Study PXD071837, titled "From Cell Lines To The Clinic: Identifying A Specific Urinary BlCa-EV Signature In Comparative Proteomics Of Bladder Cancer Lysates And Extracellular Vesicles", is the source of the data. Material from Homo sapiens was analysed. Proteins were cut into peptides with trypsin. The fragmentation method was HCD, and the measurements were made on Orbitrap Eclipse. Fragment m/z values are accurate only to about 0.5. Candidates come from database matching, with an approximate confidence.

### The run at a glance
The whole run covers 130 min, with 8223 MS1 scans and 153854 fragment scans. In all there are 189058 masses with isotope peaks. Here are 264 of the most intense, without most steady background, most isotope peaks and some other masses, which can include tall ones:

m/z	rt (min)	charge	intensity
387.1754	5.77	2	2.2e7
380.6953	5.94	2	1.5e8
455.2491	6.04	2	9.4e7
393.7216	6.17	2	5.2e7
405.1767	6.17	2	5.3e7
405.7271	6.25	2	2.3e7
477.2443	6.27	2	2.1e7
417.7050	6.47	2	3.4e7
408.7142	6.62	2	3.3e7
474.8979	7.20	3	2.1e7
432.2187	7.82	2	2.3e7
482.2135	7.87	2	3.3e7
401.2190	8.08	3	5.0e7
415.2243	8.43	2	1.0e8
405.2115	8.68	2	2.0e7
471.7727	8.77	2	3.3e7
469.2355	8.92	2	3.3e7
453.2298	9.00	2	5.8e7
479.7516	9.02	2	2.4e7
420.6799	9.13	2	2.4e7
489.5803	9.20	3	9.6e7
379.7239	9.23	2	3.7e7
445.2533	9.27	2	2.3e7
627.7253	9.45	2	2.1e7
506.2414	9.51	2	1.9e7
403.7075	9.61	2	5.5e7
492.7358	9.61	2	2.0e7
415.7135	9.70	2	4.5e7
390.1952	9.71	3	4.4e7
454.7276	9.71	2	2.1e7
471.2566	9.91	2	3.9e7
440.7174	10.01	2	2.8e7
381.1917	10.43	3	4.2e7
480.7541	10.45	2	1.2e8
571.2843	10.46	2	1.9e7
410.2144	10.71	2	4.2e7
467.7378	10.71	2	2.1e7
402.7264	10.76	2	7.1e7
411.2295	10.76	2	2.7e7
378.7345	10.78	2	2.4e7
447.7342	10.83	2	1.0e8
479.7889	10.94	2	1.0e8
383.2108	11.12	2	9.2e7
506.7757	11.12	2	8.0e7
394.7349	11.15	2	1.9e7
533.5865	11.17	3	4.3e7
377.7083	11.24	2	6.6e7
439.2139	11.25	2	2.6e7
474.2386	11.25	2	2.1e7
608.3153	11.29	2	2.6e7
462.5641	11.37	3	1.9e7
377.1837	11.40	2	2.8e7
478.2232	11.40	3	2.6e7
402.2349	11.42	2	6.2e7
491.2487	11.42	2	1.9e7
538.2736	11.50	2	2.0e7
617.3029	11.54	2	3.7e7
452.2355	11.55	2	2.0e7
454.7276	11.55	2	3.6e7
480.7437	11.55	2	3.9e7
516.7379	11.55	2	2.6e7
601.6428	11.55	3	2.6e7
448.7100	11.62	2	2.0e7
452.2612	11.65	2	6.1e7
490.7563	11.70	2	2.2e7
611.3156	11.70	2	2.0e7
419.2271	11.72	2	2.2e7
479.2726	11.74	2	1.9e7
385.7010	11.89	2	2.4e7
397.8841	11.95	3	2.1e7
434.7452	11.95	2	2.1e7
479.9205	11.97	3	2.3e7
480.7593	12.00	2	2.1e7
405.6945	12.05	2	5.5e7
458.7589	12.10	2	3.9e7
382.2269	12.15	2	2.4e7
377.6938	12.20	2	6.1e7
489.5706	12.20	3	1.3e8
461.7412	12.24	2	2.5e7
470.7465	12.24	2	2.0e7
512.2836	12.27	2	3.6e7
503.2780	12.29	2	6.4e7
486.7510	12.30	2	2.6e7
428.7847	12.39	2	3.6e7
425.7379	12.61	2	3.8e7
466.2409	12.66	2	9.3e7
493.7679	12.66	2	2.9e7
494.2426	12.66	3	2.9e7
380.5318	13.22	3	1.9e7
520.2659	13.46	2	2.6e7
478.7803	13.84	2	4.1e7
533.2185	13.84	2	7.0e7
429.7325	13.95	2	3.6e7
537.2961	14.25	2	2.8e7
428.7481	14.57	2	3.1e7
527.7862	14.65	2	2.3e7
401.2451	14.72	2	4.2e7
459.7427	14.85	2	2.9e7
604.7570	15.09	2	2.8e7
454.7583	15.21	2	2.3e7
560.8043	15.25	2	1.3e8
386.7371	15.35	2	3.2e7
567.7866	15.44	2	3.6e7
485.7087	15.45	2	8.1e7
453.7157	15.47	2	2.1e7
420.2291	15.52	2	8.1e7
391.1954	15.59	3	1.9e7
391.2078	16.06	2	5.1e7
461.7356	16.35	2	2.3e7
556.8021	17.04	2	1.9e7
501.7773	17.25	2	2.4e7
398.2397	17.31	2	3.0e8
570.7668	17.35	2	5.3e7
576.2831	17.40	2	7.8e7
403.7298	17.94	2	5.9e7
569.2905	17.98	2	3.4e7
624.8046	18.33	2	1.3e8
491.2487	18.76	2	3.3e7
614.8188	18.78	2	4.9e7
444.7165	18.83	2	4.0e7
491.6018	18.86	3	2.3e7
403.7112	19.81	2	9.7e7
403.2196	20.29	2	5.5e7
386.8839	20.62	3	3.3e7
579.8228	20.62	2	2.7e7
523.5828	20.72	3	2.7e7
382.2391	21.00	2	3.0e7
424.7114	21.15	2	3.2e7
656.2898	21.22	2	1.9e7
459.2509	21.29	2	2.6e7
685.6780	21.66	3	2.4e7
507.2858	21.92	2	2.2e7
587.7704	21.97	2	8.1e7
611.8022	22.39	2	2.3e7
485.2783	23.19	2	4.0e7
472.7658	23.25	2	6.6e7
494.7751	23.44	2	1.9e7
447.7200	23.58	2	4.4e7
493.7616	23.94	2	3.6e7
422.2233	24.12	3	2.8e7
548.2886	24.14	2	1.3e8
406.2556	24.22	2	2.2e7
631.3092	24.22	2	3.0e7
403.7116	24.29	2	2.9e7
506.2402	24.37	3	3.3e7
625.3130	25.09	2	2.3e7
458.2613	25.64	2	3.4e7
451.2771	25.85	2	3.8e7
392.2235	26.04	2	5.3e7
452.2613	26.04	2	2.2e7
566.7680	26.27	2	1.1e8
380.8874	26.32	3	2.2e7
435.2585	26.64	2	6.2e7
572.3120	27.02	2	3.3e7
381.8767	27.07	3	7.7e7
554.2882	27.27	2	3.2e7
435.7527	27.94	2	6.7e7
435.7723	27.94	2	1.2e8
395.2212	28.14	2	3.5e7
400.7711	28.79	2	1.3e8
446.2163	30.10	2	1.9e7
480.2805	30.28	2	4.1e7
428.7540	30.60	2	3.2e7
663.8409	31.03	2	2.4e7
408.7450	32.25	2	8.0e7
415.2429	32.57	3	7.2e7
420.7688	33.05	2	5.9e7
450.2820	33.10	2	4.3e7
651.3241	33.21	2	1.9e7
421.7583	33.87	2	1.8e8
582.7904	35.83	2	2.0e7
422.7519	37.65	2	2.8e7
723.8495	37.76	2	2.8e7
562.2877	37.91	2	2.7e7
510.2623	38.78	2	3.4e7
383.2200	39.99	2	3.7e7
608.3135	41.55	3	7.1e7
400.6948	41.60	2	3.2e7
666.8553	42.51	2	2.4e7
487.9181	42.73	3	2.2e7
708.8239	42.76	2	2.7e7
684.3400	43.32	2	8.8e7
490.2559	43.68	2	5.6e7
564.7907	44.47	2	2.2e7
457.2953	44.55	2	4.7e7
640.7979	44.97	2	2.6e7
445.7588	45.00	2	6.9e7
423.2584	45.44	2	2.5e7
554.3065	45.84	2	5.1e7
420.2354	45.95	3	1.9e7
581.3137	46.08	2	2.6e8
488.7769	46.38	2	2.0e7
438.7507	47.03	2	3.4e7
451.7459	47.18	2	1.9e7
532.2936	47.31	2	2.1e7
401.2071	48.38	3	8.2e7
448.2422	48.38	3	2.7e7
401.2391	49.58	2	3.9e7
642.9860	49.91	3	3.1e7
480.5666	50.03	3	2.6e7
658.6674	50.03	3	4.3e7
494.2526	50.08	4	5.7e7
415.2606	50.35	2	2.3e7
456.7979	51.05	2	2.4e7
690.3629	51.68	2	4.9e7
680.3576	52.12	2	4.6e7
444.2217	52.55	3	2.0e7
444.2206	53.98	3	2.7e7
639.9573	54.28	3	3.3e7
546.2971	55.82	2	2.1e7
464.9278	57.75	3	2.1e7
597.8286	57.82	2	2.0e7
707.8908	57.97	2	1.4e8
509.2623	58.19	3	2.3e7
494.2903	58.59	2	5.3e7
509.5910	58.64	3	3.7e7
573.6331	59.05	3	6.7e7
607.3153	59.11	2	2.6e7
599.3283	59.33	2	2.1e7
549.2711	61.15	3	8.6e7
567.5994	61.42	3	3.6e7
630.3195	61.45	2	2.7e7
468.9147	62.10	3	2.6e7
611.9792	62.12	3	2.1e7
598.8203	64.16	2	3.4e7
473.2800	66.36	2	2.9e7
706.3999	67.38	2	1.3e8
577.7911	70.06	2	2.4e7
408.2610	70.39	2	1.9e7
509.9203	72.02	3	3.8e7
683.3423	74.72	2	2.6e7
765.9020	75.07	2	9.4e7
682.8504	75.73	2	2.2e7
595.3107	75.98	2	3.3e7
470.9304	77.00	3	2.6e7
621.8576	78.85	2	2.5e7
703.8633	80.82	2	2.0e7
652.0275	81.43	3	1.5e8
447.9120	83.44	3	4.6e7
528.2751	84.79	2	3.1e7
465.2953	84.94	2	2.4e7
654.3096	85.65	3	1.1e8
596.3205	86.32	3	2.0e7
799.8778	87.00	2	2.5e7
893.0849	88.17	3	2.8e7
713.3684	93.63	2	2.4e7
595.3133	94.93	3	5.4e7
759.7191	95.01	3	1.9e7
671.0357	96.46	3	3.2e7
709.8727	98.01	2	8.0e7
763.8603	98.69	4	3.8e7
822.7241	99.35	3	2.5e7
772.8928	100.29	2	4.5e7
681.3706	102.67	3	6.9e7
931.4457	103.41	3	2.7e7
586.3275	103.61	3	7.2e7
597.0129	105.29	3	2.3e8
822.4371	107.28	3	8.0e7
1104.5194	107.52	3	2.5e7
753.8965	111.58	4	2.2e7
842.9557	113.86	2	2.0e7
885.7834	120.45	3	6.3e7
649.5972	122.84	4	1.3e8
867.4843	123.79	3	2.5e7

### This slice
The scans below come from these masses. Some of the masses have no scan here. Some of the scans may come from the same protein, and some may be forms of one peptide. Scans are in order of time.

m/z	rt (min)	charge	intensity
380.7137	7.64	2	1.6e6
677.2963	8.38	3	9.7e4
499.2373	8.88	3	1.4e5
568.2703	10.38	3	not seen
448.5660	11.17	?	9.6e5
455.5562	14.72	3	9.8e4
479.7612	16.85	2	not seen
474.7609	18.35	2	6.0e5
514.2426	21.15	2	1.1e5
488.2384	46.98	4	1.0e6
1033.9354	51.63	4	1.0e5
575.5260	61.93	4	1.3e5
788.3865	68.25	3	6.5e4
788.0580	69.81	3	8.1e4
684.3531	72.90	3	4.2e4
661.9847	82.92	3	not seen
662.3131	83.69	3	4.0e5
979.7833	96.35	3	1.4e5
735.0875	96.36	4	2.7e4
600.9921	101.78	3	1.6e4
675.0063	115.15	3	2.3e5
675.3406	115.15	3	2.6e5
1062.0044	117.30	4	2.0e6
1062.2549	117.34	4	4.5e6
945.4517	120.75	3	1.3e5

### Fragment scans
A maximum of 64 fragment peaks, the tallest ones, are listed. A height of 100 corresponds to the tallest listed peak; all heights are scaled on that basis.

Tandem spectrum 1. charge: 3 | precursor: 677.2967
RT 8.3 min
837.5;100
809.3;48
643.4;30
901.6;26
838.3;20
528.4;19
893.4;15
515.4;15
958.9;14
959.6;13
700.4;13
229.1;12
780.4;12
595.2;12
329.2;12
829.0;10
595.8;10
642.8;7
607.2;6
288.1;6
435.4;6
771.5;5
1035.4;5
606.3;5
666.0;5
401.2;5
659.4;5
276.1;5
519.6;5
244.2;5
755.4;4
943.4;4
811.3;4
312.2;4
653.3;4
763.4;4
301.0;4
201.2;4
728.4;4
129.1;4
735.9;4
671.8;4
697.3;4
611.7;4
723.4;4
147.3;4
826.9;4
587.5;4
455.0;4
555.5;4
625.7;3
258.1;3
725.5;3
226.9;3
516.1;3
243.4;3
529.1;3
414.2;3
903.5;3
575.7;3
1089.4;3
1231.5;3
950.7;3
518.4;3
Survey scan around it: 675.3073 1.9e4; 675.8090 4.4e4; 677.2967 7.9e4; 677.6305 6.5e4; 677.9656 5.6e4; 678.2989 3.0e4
Best hit: LDQGGC(cam)DNDRQQGAGEPGR, probability 0.99
Protein: Protein shisa-2 homolog (SHISA2, Q6UWI4)
Fragment matches: y3 at 329.2; y5 at 515.4; y7 at 643.4; y10(2+) at 528.4; y12(2+) at 642.8; y13(2+) at 700.4; y14(2+) at 780.4; y15(2+) at 809.3; y16(2+) at 837.5; y17(2+) at 901.6; y18(2+) at 958.9; b2 at 229.1; b4 at 414.2; b7-18 at 728.4; a2 at 201.2

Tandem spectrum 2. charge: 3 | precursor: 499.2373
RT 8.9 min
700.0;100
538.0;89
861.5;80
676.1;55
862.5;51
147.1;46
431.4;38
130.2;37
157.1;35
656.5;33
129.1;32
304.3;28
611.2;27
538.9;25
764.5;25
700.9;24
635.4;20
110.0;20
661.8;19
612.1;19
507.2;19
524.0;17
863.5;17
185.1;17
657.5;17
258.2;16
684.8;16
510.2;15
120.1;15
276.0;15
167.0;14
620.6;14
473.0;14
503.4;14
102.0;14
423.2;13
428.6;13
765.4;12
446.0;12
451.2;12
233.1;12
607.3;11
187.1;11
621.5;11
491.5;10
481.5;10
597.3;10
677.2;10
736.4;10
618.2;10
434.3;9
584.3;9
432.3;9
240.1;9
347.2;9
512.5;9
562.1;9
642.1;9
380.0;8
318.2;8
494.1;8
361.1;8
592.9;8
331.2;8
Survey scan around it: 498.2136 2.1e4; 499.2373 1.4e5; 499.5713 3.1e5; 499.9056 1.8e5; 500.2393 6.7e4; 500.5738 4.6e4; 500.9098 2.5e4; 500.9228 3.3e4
Best hit: PSAGQGHPSAVC(cam)AEK, probability 0.99
Protein: Biorientation of chromosomes in cell division protein 1-like 1 (BOD1L1, Q8NFC6)
Fragment matches: y1 at 147.1; y2 at 276.0; y3 at 347.2; y4 at 507.2; y8 at 861.5; y8(2+) at 431.4; y13(2+) at 656.5; y14(2+) at 700.0; b2 at 185.1; b7 at 635.4; b7(2+) at 318.2; b10(2+) at 446.0; y1-18 at 129.1; y1-17 at 130.2; y2-18 at 258.2; b5-18 at 423.2; a2 at 157.1; imm H at 110.0; y8 13C at 862.5

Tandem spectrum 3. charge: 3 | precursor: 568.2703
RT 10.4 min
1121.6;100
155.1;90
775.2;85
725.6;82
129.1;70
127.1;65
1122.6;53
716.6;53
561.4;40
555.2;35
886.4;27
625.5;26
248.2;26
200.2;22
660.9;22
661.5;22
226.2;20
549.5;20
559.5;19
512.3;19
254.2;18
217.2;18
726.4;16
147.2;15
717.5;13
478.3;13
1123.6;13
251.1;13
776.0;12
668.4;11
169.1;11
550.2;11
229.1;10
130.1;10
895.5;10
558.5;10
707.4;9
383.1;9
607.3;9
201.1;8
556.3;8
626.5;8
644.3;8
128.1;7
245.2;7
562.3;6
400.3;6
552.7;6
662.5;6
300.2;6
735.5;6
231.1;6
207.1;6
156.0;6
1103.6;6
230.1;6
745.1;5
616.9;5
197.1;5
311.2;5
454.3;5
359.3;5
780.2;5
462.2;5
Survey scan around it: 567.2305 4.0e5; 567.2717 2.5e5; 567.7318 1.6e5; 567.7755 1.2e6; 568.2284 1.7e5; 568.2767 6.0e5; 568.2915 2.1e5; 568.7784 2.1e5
Best hit: GPVEAKPEC(cam)QETETK, probability 0.99
Protein: Neural cell adhesion molecule 1 (NCAM1, P13591)
Fragment matches: y1 at 147.2; y2 at 248.2; y4 at 478.3; y5 at 607.3; y6 at 735.5; y7 at 895.5; y9 at 1121.6; y9(2+) at 561.4; y10(2+) at 625.5; y11(2+) at 660.9; y12(2+) at 725.6; y13(2+) at 775.2; b2 at 155.1; b3 at 254.2; b4 at 383.1; b5 at 454.3; y1-18 at 129.1; y3-18 at 359.3; y9-18 at 1103.6; y12-18(2+) at 716.6; a2 at 127.1; a3 at 226.2; y9 13C at 1122.6

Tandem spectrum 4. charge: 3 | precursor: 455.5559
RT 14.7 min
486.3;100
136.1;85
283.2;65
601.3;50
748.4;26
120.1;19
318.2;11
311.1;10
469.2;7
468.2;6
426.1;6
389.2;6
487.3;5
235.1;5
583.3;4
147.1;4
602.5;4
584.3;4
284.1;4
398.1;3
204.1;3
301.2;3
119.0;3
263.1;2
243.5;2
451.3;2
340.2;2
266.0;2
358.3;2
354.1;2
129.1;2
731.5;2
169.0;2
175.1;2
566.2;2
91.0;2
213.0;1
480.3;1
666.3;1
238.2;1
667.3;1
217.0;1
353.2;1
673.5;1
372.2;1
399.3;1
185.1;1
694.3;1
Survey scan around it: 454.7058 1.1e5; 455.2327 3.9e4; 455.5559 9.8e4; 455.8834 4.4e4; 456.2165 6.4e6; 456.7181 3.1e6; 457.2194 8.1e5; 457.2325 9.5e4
Best hit: QAATDNMFEPLK, probability 0.98
Protein: Dynein axonemal heavy chain 17 (DNAH17, Q9UFH2)
Fragment matches: y1 at 147.1; y4 at 486.3; b3(2+) at 136.1; b6 at 601.3; b6(2+) at 301.2; y4-18 at 468.2; imm F at 120.1; b6 13C at 602.5

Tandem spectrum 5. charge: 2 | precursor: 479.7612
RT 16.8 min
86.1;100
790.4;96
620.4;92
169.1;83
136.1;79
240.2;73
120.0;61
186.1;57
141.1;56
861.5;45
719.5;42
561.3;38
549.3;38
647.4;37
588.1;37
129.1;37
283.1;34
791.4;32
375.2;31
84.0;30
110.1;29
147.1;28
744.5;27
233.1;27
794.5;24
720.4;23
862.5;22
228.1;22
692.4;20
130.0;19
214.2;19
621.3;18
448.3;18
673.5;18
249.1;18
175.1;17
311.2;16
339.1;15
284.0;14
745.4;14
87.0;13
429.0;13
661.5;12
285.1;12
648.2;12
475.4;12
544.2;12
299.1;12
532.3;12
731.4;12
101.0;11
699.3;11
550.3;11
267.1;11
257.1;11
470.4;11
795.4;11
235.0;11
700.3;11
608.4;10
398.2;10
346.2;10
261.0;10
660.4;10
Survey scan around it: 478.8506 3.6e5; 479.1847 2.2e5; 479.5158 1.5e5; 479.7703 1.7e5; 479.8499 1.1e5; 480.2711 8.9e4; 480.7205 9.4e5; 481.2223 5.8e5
Best hit: PAAVATAMAR, probability 0.90 / APAGTLC(cam)LR, probability 0.05
The fragments do not clearly separate these candidates.
Fragment matches (top candidate): y1 at 175.1; y4 at 448.3; y5 at 549.3; y6 at 620.4; y7 at 719.5; y8 at 790.4; y9 at 861.5; b2 at 169.1; b3 at 240.2; y2-18 at 228.1; a2 at 141.1; a4 at 311.2; y5 13C at 550.3; y6 13C at 621.3; y7 13C at 720.4; y8 13C at 791.4; y9 13C at 862.5

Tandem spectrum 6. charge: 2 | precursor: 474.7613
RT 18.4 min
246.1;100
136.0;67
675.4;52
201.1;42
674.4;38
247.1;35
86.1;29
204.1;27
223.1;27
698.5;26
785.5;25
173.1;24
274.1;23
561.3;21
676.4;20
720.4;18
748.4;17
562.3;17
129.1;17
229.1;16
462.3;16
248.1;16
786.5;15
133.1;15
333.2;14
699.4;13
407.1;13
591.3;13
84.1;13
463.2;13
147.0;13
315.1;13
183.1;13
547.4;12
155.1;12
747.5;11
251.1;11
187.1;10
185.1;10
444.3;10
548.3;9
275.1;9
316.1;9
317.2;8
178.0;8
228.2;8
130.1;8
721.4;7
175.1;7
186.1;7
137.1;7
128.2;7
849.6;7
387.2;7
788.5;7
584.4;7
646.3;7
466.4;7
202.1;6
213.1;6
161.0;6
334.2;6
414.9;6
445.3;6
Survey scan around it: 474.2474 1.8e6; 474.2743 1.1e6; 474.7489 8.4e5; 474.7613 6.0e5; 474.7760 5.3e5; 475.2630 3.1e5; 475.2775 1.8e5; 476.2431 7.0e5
Best hit: YSGGPQIVK, probability 0.90
Protein: Serine/threonine-protein phosphatase 2A 56 kDa regulatory subunit delta isoform (PPP2R5D, Q14738)
Fragment matches: y1 at 147.0; y2 at 246.1; y5 at 584.4; y7 at 698.5; y8 at 785.5; b2 at 251.1; b5 at 462.3; y1-18 at 129.1; y2-18 at 228.2; y2-17 at 229.1; b5-18 at 444.3; a2 at 223.1; imm L/I at 86.1; y7 13C at 699.4; y8 13C at 786.5

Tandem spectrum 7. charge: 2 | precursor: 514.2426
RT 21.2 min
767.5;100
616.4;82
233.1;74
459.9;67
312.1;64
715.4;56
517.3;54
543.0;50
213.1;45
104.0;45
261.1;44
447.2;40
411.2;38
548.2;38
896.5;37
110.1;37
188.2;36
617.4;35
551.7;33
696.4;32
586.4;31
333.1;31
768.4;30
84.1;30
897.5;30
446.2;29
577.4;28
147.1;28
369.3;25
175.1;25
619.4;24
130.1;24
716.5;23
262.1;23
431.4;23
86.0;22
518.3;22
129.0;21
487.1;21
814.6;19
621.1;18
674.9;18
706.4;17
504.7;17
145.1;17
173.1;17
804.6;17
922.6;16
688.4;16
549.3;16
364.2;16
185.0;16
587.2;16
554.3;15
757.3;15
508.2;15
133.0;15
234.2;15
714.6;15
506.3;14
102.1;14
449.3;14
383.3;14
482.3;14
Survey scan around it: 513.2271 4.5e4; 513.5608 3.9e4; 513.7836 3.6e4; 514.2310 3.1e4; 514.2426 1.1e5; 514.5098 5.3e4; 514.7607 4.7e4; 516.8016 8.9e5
Best hit: MEASYLADK, probability 0.99
Protein: GRIP and coiled-coil domain-containing protein 1 (GCC1, Q96CN9)
Fragment matches: y1 at 147.1; y3 at 333.1; y4 at 446.2; y6 at 696.4; y7 at 767.5; y8 at 896.5; b2 at 261.1; a2 at 233.1; a5 at 554.3; imm L/I at 86.0; y7 13C at 768.4

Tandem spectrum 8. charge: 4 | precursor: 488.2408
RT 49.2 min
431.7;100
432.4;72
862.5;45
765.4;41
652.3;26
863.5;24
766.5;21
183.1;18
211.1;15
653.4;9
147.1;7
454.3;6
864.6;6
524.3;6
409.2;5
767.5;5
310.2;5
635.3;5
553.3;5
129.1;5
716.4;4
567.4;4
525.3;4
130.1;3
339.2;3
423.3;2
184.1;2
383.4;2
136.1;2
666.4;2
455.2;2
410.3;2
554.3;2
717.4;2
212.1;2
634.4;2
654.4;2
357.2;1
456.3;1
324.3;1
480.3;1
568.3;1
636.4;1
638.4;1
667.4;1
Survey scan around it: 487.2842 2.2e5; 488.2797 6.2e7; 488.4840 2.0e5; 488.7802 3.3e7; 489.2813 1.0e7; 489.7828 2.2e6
Best hit: EFSGEPESLEVLIPEM(ox)K, probability 0.50 / ADYM(ox)HSAHRPVTGGHLGK, probability 0.20 / another sequence or form, probability 0.30
The fragments do not clearly separate these candidates.
Protein: GRAM domain-containing protein 2A (GRAMD2A, Q8IUY3), if the peptide is right
Fragment matches (top candidate): y1 at 147.1; y11(2+) at 652.3; y13(2+) at 765.4; b4(2+) at 211.1; b8(2+) at 431.7; b10(2+) at 553.3; y1-18 at 129.1

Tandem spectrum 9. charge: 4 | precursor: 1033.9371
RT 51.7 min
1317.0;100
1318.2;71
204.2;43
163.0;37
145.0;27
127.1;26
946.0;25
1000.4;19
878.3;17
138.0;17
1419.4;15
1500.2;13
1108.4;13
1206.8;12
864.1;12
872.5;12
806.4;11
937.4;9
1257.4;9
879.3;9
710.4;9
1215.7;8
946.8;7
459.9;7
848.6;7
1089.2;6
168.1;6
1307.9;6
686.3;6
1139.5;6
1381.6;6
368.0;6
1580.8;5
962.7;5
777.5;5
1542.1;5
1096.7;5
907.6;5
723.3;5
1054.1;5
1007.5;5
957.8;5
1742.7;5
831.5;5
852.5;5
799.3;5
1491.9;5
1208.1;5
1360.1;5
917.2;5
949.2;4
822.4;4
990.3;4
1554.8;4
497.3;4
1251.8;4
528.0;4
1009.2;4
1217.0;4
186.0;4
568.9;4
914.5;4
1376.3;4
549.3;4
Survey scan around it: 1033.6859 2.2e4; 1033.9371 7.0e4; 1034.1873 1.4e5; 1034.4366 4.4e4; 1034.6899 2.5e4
Best hit: no confident match

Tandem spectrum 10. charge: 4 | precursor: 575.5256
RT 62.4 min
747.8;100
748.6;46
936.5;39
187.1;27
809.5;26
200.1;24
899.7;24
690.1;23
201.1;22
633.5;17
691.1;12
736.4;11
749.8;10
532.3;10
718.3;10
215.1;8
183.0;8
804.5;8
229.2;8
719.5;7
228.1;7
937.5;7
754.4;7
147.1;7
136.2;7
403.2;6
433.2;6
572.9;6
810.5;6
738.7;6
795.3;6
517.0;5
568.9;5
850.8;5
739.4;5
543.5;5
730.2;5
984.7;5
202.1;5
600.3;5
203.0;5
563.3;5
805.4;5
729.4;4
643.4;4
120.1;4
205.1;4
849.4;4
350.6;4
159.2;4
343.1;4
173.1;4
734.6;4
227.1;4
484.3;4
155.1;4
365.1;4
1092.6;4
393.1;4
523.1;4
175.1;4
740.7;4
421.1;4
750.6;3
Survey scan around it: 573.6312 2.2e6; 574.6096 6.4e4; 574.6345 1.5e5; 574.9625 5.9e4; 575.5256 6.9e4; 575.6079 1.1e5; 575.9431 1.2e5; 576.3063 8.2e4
Best hit: NTEISFILGQEFDEVTADDR, probability 0.40 / another sequence or form, probability 0.60
Protein: Fatty acid-binding protein, adipocyte (FABP4, P15090), if the peptide is right
Fragment matches: y1 at 175.1; y14(2+) at 804.5; y13(2+) or b13(2+) at 747.8; imm F at 120.1

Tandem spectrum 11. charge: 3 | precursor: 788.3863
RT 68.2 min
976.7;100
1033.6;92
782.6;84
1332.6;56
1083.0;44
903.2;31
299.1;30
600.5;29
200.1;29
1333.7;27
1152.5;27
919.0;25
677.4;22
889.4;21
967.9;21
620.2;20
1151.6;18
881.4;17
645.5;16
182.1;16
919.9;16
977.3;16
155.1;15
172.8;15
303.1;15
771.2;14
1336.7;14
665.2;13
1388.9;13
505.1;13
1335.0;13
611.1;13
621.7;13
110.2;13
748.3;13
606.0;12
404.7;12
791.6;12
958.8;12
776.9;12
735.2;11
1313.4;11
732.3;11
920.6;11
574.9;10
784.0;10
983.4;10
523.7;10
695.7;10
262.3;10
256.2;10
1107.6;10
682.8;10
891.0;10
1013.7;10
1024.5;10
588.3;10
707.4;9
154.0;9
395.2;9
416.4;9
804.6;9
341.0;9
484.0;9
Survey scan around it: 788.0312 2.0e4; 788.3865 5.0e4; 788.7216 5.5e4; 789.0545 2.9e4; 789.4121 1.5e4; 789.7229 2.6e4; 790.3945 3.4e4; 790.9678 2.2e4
Best hit: QAVIN(deam)GPNVHPGASMVINEDGSR, probability 0.75 / QAVINGPN(deam)VHPGASMVINEDGSR, probability 0.25
Too few site-determining ions to place the modification firmly.
Protein: DNA-directed RNA polymerase I subunit RPA1 (POLR1A, O95602)
Fragment matches (top candidate): y2 at 262.3; y6 at 677.4; y8 at 889.4; y10 at 1107.6; y13 at 1332.6; y14(2+) at 735.2; y15(3+) at 523.7; y18(2+) at 919.0; y19(2+) at 976.7; y21(2+) at 1083.0; b2 at 200.1; b3 at 299.1; b2-18 at 182.1; b4-17 at 395.2; parent-18(3+) at 782.6; imm H at 110.2; y13 13C at 1333.7

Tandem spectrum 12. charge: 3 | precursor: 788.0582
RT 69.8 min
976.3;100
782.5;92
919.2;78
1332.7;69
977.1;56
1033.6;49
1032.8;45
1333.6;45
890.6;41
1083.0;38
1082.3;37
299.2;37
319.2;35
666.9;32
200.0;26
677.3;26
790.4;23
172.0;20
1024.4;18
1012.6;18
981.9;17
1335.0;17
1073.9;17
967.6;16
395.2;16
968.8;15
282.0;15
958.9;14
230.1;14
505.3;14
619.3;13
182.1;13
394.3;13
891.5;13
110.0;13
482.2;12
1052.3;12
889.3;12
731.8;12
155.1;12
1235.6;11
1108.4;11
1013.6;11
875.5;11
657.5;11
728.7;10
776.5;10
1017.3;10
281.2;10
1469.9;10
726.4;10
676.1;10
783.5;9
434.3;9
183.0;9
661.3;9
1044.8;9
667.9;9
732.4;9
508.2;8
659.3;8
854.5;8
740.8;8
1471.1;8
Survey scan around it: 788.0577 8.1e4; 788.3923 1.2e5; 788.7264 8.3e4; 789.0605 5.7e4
Best hit: QAVINGPNVHPGASMVINEDGSR, probability 0.99
Protein: DNA-directed RNA polymerase I subunit RPA1 (POLR1A, O95602)
Fragment matches: y3 at 319.2; y4 at 434.3; y6 at 677.3; y7 at 790.4; y12 at 1235.6; y13 at 1332.7; y13(2+) at 666.9; y17(2+) at 890.6; y18(2+) at 919.2; y19(2+) at 976.3; y20(2+) at 1032.8; y21(2+) at 1082.3; b2 at 200.0; b3 at 299.2; y6-18 at 659.3; y14-18(2+) at 726.4; b2-18 at 182.1; b3-18 at 281.2; b4-18 at 394.3; b4-17 at 395.2; b9-18 at 875.5; b13-18(2+) at 619.3; a2 at 172.0; parent-18(3+) at 782.5; imm H at 110.0; y13 13C at 1333.6

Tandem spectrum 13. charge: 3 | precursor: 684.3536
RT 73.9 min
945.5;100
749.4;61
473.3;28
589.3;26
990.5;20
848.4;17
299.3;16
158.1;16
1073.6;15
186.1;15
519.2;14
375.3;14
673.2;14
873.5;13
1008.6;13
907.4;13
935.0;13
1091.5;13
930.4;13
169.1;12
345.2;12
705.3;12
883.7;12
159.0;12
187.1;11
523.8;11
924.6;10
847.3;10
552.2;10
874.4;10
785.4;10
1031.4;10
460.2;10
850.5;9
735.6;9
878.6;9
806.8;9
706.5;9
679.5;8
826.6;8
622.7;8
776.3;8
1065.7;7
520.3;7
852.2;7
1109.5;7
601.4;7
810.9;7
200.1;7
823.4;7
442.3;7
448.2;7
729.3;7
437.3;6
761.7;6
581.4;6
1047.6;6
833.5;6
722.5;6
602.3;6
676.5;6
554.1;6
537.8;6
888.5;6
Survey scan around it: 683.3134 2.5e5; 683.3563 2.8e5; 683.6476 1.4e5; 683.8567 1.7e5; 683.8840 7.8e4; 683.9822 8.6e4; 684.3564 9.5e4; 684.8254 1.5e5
Best hit: AARAPPAAPAAEEPGNPGGPPR, probability 0.90
Protein: Isoform 2 of NHS-like protein 3 (NHSL3, Q9P206-2)
Fragment matches: y9 at 848.4; y11(2+) at 554.1; y12(2+) at 589.3; y14(2+) at 673.2; y21(2+) at 990.5; b3 at 299.3; b11 at 945.5; b11(2+) at 473.3; b12(2+) at 537.8; b15(2+) at 679.5; y1-17 at 158.1

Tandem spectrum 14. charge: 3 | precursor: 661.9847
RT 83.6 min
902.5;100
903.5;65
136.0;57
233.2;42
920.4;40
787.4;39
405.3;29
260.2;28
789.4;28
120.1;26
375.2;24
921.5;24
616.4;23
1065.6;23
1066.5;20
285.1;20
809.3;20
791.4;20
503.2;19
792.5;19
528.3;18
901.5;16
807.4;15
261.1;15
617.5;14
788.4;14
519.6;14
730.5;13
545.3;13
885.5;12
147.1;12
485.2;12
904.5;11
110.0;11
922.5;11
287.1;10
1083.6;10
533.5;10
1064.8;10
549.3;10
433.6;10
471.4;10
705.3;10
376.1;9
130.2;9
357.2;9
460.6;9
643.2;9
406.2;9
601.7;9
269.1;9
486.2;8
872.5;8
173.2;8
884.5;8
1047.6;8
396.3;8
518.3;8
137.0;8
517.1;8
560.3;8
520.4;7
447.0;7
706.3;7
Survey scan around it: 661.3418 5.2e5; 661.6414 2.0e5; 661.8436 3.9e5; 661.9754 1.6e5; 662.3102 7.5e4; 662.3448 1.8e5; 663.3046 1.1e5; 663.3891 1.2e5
Best hit: LFFHC(cam)SQYNGNLQDLK, probability 0.99
Protein: Cold shock domain-containing protein E1 (CSDE1, O75534)
Fragment matches: y1 at 147.1; y2 at 260.2; y3 at 375.2; y4 at 503.2; y5 at 616.4; y6 at 730.5; y7 at 787.4; y8 at 901.5; b4 at 545.3; b5 at 705.3; b7 at 920.4; b8 at 1083.6; y3-18 at 357.2; y4-18 at 485.2; y8-17 at 884.5; y9-17 at 1047.6; b7-18 at 902.5; a2 at 233.2; imm H at 110.0; imm F at 120.1; imm Y at 136.0; y7 13C at 788.4; b7-18 13C at 903.5; b7 13C at 921.5

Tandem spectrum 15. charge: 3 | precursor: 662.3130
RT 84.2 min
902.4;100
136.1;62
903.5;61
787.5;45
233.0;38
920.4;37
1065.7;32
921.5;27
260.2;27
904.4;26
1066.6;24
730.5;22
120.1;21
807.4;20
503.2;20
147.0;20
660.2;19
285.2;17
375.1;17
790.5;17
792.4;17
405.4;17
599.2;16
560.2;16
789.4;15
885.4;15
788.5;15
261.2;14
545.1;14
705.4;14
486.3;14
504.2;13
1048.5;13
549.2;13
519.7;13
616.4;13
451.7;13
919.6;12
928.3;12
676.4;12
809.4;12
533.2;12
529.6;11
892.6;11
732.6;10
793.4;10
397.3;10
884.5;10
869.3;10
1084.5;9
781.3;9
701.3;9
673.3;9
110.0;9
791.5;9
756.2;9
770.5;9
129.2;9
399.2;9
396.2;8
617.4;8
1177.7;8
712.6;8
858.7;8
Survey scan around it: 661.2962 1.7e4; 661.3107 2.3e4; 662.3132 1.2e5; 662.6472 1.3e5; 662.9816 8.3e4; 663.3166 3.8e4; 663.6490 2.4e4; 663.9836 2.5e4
Relative to scan 14, this peptide measures about 0.98 Da heavier. Recurring here: that scan's b7, y1, y2, y3, y4, y5, y6 and y7.
Best hit: LFFHC(cam)SQYN(deam)GNLQDLK, probability 0.90 / LFFHC(cam)SQYNGN(deam)LQDLK, probability 0.05
Too few site-determining ions to place the modification firmly.
Protein: Cold shock domain-containing protein E1 (CSDE1, O75534)
Fragment matches (top candidate): y1 at 147.0; y2 at 260.2; y3 at 375.1; y4 at 503.2; y5 at 616.4; y6 at 730.5; y7 at 787.5; y8 at 902.4; y8(2+) at 451.7; y9 at 1065.7; y13(2+) at 789.4; b4 at 545.1; b5 at 705.4; b6 at 792.4; b7 at 920.4; y4-17 at 486.3; y7-17 at 770.5; b11-18(2+) at 676.4; a2 at 233.0; y9(2+) or b8-18(2+) at 533.2; imm H at 110.0; imm F at 120.1; imm Y at 136.1; y7 13C at 788.5; b6 13C at 793.4; y8 13C at 903.5; b7 13C at 921.5; y9 13C at 1066.6

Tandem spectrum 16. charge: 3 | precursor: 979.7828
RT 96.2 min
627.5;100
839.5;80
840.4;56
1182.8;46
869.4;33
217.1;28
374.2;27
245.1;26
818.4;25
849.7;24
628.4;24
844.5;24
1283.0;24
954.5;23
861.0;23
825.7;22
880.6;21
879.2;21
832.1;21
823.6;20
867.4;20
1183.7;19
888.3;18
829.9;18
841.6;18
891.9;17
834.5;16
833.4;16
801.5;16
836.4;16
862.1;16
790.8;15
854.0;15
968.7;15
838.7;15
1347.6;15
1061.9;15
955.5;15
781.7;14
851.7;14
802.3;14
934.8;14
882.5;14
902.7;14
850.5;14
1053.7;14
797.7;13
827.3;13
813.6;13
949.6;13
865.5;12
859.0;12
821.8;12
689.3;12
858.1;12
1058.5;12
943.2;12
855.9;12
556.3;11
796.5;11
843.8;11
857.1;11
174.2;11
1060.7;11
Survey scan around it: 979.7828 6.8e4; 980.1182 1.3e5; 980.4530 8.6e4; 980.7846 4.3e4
Best hit: PFESIDEGQVTHNWDEVDPDPNQLR, probability 0.90
Protein: Homogentisate 1,2-dioxygenase (HGD, Q93099)
Fragment matches: y5 at 627.5; y7 at 839.5; y8 at 954.5; y18(2+) at 1060.7; y20(2+) at 1182.8; y22(2+) at 1283.0; y23(2+) at 1347.6; b2 at 245.1; b3 at 374.2; b6 at 689.3; b7 at 818.4; b16(2+) at 943.2; y14-18(2+) at 859.0; b5-18 at 556.3; b15-18(2+) at 869.4; a2 at 217.1; y5 13C at 628.4; y7 13C at 840.4; y8 13C at 955.5

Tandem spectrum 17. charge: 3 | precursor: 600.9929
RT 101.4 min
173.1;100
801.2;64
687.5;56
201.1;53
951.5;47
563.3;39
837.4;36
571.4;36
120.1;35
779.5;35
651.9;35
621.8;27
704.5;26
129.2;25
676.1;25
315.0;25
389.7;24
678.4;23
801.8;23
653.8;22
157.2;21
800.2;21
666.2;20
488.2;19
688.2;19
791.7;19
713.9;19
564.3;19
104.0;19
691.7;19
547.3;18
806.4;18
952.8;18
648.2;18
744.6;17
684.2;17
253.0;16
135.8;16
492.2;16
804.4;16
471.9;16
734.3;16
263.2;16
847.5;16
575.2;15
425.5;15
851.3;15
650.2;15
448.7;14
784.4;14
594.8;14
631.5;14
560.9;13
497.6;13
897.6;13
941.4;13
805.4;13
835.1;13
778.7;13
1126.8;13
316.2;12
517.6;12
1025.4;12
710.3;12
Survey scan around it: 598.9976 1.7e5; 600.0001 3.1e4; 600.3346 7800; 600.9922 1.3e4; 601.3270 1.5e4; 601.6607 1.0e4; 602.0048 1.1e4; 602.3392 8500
Best hit: SLNIAVDHFQLSTSLR, probability 0.99
Protein: Rho guanine nucleotide exchange factor 5 (ARHGEF5, Q12774)
Fragment matches: y5 at 563.3; y7 at 804.4; y8 at 951.5; y11(2+) at 651.9; y12(2+) at 687.5; y14(2+) at 801.2; b2 at 201.1; b3 at 315.0; b13(2+) at 713.9; a2 at 173.1; imm F at 120.1; y5 13C at 564.3

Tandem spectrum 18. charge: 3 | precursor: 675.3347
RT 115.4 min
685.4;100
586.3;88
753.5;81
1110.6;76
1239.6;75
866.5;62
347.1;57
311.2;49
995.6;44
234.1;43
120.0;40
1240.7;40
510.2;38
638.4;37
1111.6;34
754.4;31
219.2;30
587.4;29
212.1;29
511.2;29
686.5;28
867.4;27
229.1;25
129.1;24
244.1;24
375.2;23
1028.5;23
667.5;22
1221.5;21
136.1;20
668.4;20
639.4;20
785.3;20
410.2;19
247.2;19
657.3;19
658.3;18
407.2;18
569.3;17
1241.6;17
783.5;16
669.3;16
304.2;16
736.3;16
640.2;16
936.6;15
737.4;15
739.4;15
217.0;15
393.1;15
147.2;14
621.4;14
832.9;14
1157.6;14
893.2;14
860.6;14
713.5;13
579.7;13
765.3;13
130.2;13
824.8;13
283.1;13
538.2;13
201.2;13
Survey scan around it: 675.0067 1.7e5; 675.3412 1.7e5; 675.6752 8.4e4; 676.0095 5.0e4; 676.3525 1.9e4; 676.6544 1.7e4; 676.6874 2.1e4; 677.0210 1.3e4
Best hit: VFGAPN(deam)VVEDEIDQYLSK, probability 0.85 / another sequence or form, probability 0.15
Protein: Nuclear protein localization protein 4 homolog (NPLOC4, Q8TAT6)
Fragment matches: y1 at 147.2; y2 at 234.1; y4 at 510.2; y5 at 638.4; y6 at 753.5; y7 at 866.5; y8 at 995.6; y9 at 1110.6; y10 at 1239.6; b2 at 247.2; b3 at 304.2; b4 at 375.2; b11(2+) at 579.7; y1-18 at 129.1; y5-17 at 621.4; b2-18 at 229.1; b6-18 at 569.3; a2 at 219.2; imm F at 120.0; imm Y at 136.1; y5 13C at 639.4; y6 13C at 754.4; y7 13C at 867.4; y9 13C at 1111.6; y10 13C at 1240.7

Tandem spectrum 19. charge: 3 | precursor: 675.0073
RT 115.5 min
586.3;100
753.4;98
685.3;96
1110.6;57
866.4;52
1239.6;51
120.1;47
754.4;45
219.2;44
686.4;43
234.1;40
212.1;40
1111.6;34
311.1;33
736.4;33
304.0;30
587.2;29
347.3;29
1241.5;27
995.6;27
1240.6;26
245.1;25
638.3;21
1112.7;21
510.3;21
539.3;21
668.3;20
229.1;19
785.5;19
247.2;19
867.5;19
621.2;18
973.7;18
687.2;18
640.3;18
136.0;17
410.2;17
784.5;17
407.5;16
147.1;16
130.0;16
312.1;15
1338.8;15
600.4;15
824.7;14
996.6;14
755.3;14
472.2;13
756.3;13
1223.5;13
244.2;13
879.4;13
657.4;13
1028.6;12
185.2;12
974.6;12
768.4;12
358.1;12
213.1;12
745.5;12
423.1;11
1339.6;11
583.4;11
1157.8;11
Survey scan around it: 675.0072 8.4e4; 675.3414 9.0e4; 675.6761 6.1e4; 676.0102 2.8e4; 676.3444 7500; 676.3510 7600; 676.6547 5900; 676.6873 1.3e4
Against scan 18, the neutral mass is about 0.98 Da lighter. The peaks in common include scan 18's y2, y4, y5, y6, y7, y8, y9 and y10.
Best hit: VFGAPNVVEDEIDQYLSK, probability 0.99
Protein: Nuclear protein localization protein 4 homolog (NPLOC4, Q8TAT6)
Fragment matches: y1 at 147.1; y2 at 234.1; y3 at 347.3; y4 at 510.3; y5 at 638.3; y6 at 753.4; y7 at 866.4; y8 at 995.6; y9 at 1110.6; y10 at 1239.6; b2 at 247.2; b3 at 304.0; b5 at 472.2; b6 at 586.3; b7 at 685.3; b8 at 784.5; b10 at 1028.6; b2-18 at 229.1; a2 at 219.2; a7 at 657.4; imm F at 120.1; imm Y at 136.0; b6 13C at 587.2; b7 13C at 686.4; y6 13C at 754.4; y7 13C at 867.5; y8 13C at 996.6; y9 13C at 1111.6; y10 13C at 1240.6

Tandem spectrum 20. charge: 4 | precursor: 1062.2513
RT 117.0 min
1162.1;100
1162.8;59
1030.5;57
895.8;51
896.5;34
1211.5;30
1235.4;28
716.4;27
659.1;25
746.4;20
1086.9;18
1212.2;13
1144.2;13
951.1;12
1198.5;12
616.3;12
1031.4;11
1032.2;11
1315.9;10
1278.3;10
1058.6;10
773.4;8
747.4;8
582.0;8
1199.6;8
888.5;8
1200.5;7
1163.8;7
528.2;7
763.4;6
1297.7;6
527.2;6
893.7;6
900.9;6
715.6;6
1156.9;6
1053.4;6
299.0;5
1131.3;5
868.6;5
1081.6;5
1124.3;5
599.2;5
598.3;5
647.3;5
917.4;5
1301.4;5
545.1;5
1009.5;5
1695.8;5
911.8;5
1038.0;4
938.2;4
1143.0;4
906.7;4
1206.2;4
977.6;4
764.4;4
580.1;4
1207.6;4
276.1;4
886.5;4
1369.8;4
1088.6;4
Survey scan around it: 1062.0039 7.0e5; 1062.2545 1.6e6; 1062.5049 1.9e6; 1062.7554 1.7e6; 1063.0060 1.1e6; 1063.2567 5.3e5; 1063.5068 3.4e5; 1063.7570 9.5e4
Best hit: SNTGGQAFPQC(cam)VFDHWQILPGDPFDN(deam)SSRPSQVVAETR, probability 0.35 / another sequence or form, probability 0.65
Protein: Elongation factor 2 (EEF2, P13639), if the peptide is right
Fragment matches: y2 at 276.1; y12(2+) at 659.1; y13(2+) at 716.4; y16(2+) at 895.8; y19(2+) at 1030.5; y22(2+) at 1207.6; b6 at 545.1; b7 at 616.3; b8 at 763.4; y22-18(2+) at 1198.5; b6-18 at 527.2; b6-17 at 528.2; b7-18 at 598.3; b7-17 at 599.2; b8-17 at 746.4; y20(2+) or y28(3+) at 1086.9; y30(3+) or b21-18(2+) at 1162.1; b8-17 13C at 747.4; b8 13C at 764.4

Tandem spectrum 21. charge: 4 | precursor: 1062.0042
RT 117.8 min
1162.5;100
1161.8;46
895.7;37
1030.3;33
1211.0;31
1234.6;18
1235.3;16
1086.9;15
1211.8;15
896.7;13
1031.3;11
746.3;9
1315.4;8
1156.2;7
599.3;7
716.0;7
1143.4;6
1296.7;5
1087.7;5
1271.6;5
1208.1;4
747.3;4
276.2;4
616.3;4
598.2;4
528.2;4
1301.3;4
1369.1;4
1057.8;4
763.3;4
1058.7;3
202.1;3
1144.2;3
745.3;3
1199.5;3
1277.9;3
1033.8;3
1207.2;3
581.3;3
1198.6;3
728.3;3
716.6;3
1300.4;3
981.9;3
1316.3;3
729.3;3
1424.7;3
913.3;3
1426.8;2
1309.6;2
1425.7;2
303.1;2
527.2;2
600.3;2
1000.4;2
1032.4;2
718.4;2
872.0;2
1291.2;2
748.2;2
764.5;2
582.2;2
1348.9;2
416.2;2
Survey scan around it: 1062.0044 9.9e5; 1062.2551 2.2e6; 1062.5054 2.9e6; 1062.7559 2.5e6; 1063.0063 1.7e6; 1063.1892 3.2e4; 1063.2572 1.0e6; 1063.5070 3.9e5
Best hit: SNTGGQAFPQC(cam)VFDHWQILPGDPFDNSSRPSQVVAETR, probability 0.90
Protein: Elongation factor 2 (EEF2, P13639)
Fragment matches: y2 at 276.2; y13(2+) at 716.0; y16(2+) at 895.7; y19(2+) at 1030.3; y22(2+) at 1207.2; y23(2+) at 1300.4; y30(3+) at 1161.8; y31(3+) at 1211.0; y32(3+) at 1234.6; b2 at 202.1; b3 at 303.1; b7 at 616.3; b8 at 763.3; b6-18 at 527.2; b6-17 at 528.2; b7-18 at 598.2; b7-17 at 599.3; b8-18 at 745.3; b8-17 at 746.3; y20(2+) or y28(3+) at 1086.9; b21-18(2+) or b21-17(2+) at 1162.5; b7-17 13C at 600.3; b8-17 13C at 747.3; b8 13C at 764.5

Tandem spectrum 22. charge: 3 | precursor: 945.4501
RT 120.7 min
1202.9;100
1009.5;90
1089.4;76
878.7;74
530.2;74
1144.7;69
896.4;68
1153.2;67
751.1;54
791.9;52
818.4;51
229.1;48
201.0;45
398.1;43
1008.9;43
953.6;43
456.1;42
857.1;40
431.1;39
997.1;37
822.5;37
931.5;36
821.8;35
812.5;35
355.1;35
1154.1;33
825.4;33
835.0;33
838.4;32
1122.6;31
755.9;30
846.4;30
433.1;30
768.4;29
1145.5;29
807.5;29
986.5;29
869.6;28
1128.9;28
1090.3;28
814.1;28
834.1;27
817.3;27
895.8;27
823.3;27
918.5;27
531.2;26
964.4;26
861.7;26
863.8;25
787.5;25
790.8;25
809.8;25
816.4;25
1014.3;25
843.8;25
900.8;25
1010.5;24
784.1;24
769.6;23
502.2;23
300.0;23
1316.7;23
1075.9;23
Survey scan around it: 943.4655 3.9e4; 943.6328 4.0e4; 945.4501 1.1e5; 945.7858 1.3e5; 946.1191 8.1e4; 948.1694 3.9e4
Best hit: SDPMVQC(cam)IIEESGEHIIAGAGELHLE, probability 0.99
Protein: Elongation factor 2 (EEF2, P13639)
Fragment matches: y3 at 398.1; y7 at 768.4; y8 at 825.4; y9 at 896.4; y10 at 1009.5; y11 at 1122.6; y17(2+) at 895.8; y19(2+) at 1008.9; y21(2+) at 1153.2; y22(2+) at 1202.9; y24(2+) at 1316.7; b3 at 300.0; b4 at 431.1; b5 at 530.2; b7 at 818.4; b15(2+) at 857.1; a5 at 502.2; b5 13C at 531.2; y10 13C at 1010.5

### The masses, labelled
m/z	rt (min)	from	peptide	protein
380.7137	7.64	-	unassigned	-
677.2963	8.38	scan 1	LDQGGC(cam)DNDRQQGAGEPGR	SHISA2
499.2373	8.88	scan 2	PSAGQGHPSAVC(cam)AEK	BOD1L1
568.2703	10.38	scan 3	GPVEAKPEC(cam)QETETK	NCAM1
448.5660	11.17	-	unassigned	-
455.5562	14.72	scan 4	QAATDNMFEPLK	DNAH17
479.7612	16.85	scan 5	PAAVATAMAR	-
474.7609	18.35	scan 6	YSGGPQIVK	PPP2R5D
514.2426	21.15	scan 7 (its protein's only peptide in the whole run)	MEASYLADK	GCC1 (rests on one peptide)
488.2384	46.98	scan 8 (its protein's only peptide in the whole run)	EFSGEPESLEVLIPEM(ox)K (only a guess)	GRAMD2A, if the peptide is right (rests on one peptide)
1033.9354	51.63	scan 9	unassigned	-
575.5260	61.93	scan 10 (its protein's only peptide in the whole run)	NTEISFILGQEFDEVTADDR (only a guess)	FABP4, if the peptide is right (rests on one peptide)
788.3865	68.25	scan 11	QAVIN(deam)GPNVHPGASMVINEDGSR (site uncertain)	POLR1A
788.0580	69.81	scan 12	QAVINGPNVHPGASMVINEDGSR	POLR1A
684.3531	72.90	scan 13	AARAPPAAPAAEEPGNPGGPPR	NHSL3
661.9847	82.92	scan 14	LFFHC(cam)SQYNGNLQDLK	CSDE1
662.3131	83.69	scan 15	LFFHC(cam)SQYN(deam)GNLQDLK (site uncertain)	CSDE1
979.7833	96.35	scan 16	PFESIDEGQVTHNWDEVDPDPNQLR	HGD
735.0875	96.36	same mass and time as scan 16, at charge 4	PFESIDEGQVTHNWDEVDPDPNQLR	HGD
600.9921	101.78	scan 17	SLNIAVDHFQLSTSLR	ARHGEF5
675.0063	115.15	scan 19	VFGAPNVVEDEIDQYLSK	NPLOC4
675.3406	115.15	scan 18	VFGAPN(deam)VVEDEIDQYLSK	NPLOC4
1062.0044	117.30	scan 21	SNTGGQAFPQC(cam)VFDHWQILPGDPFDNSSRPSQVVAETR	EEF2
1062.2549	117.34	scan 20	SNTGGQAFPQC(cam)VFDHWQILPGDPFDN(deam)SSRPSQVVAETR (only a guess)	EEF2, if the peptide is right
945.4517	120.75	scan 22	SDPMVQC(cam)IIEESGEHIIAGAGELHLE	EEF2

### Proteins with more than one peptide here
- Scans 21 and 22: 2 peptides of Elongation factor 2 (EEF2, P13639). These scans cover residues 530-555 and 802-839 of its 858 residues. Scan 20 may belong here too.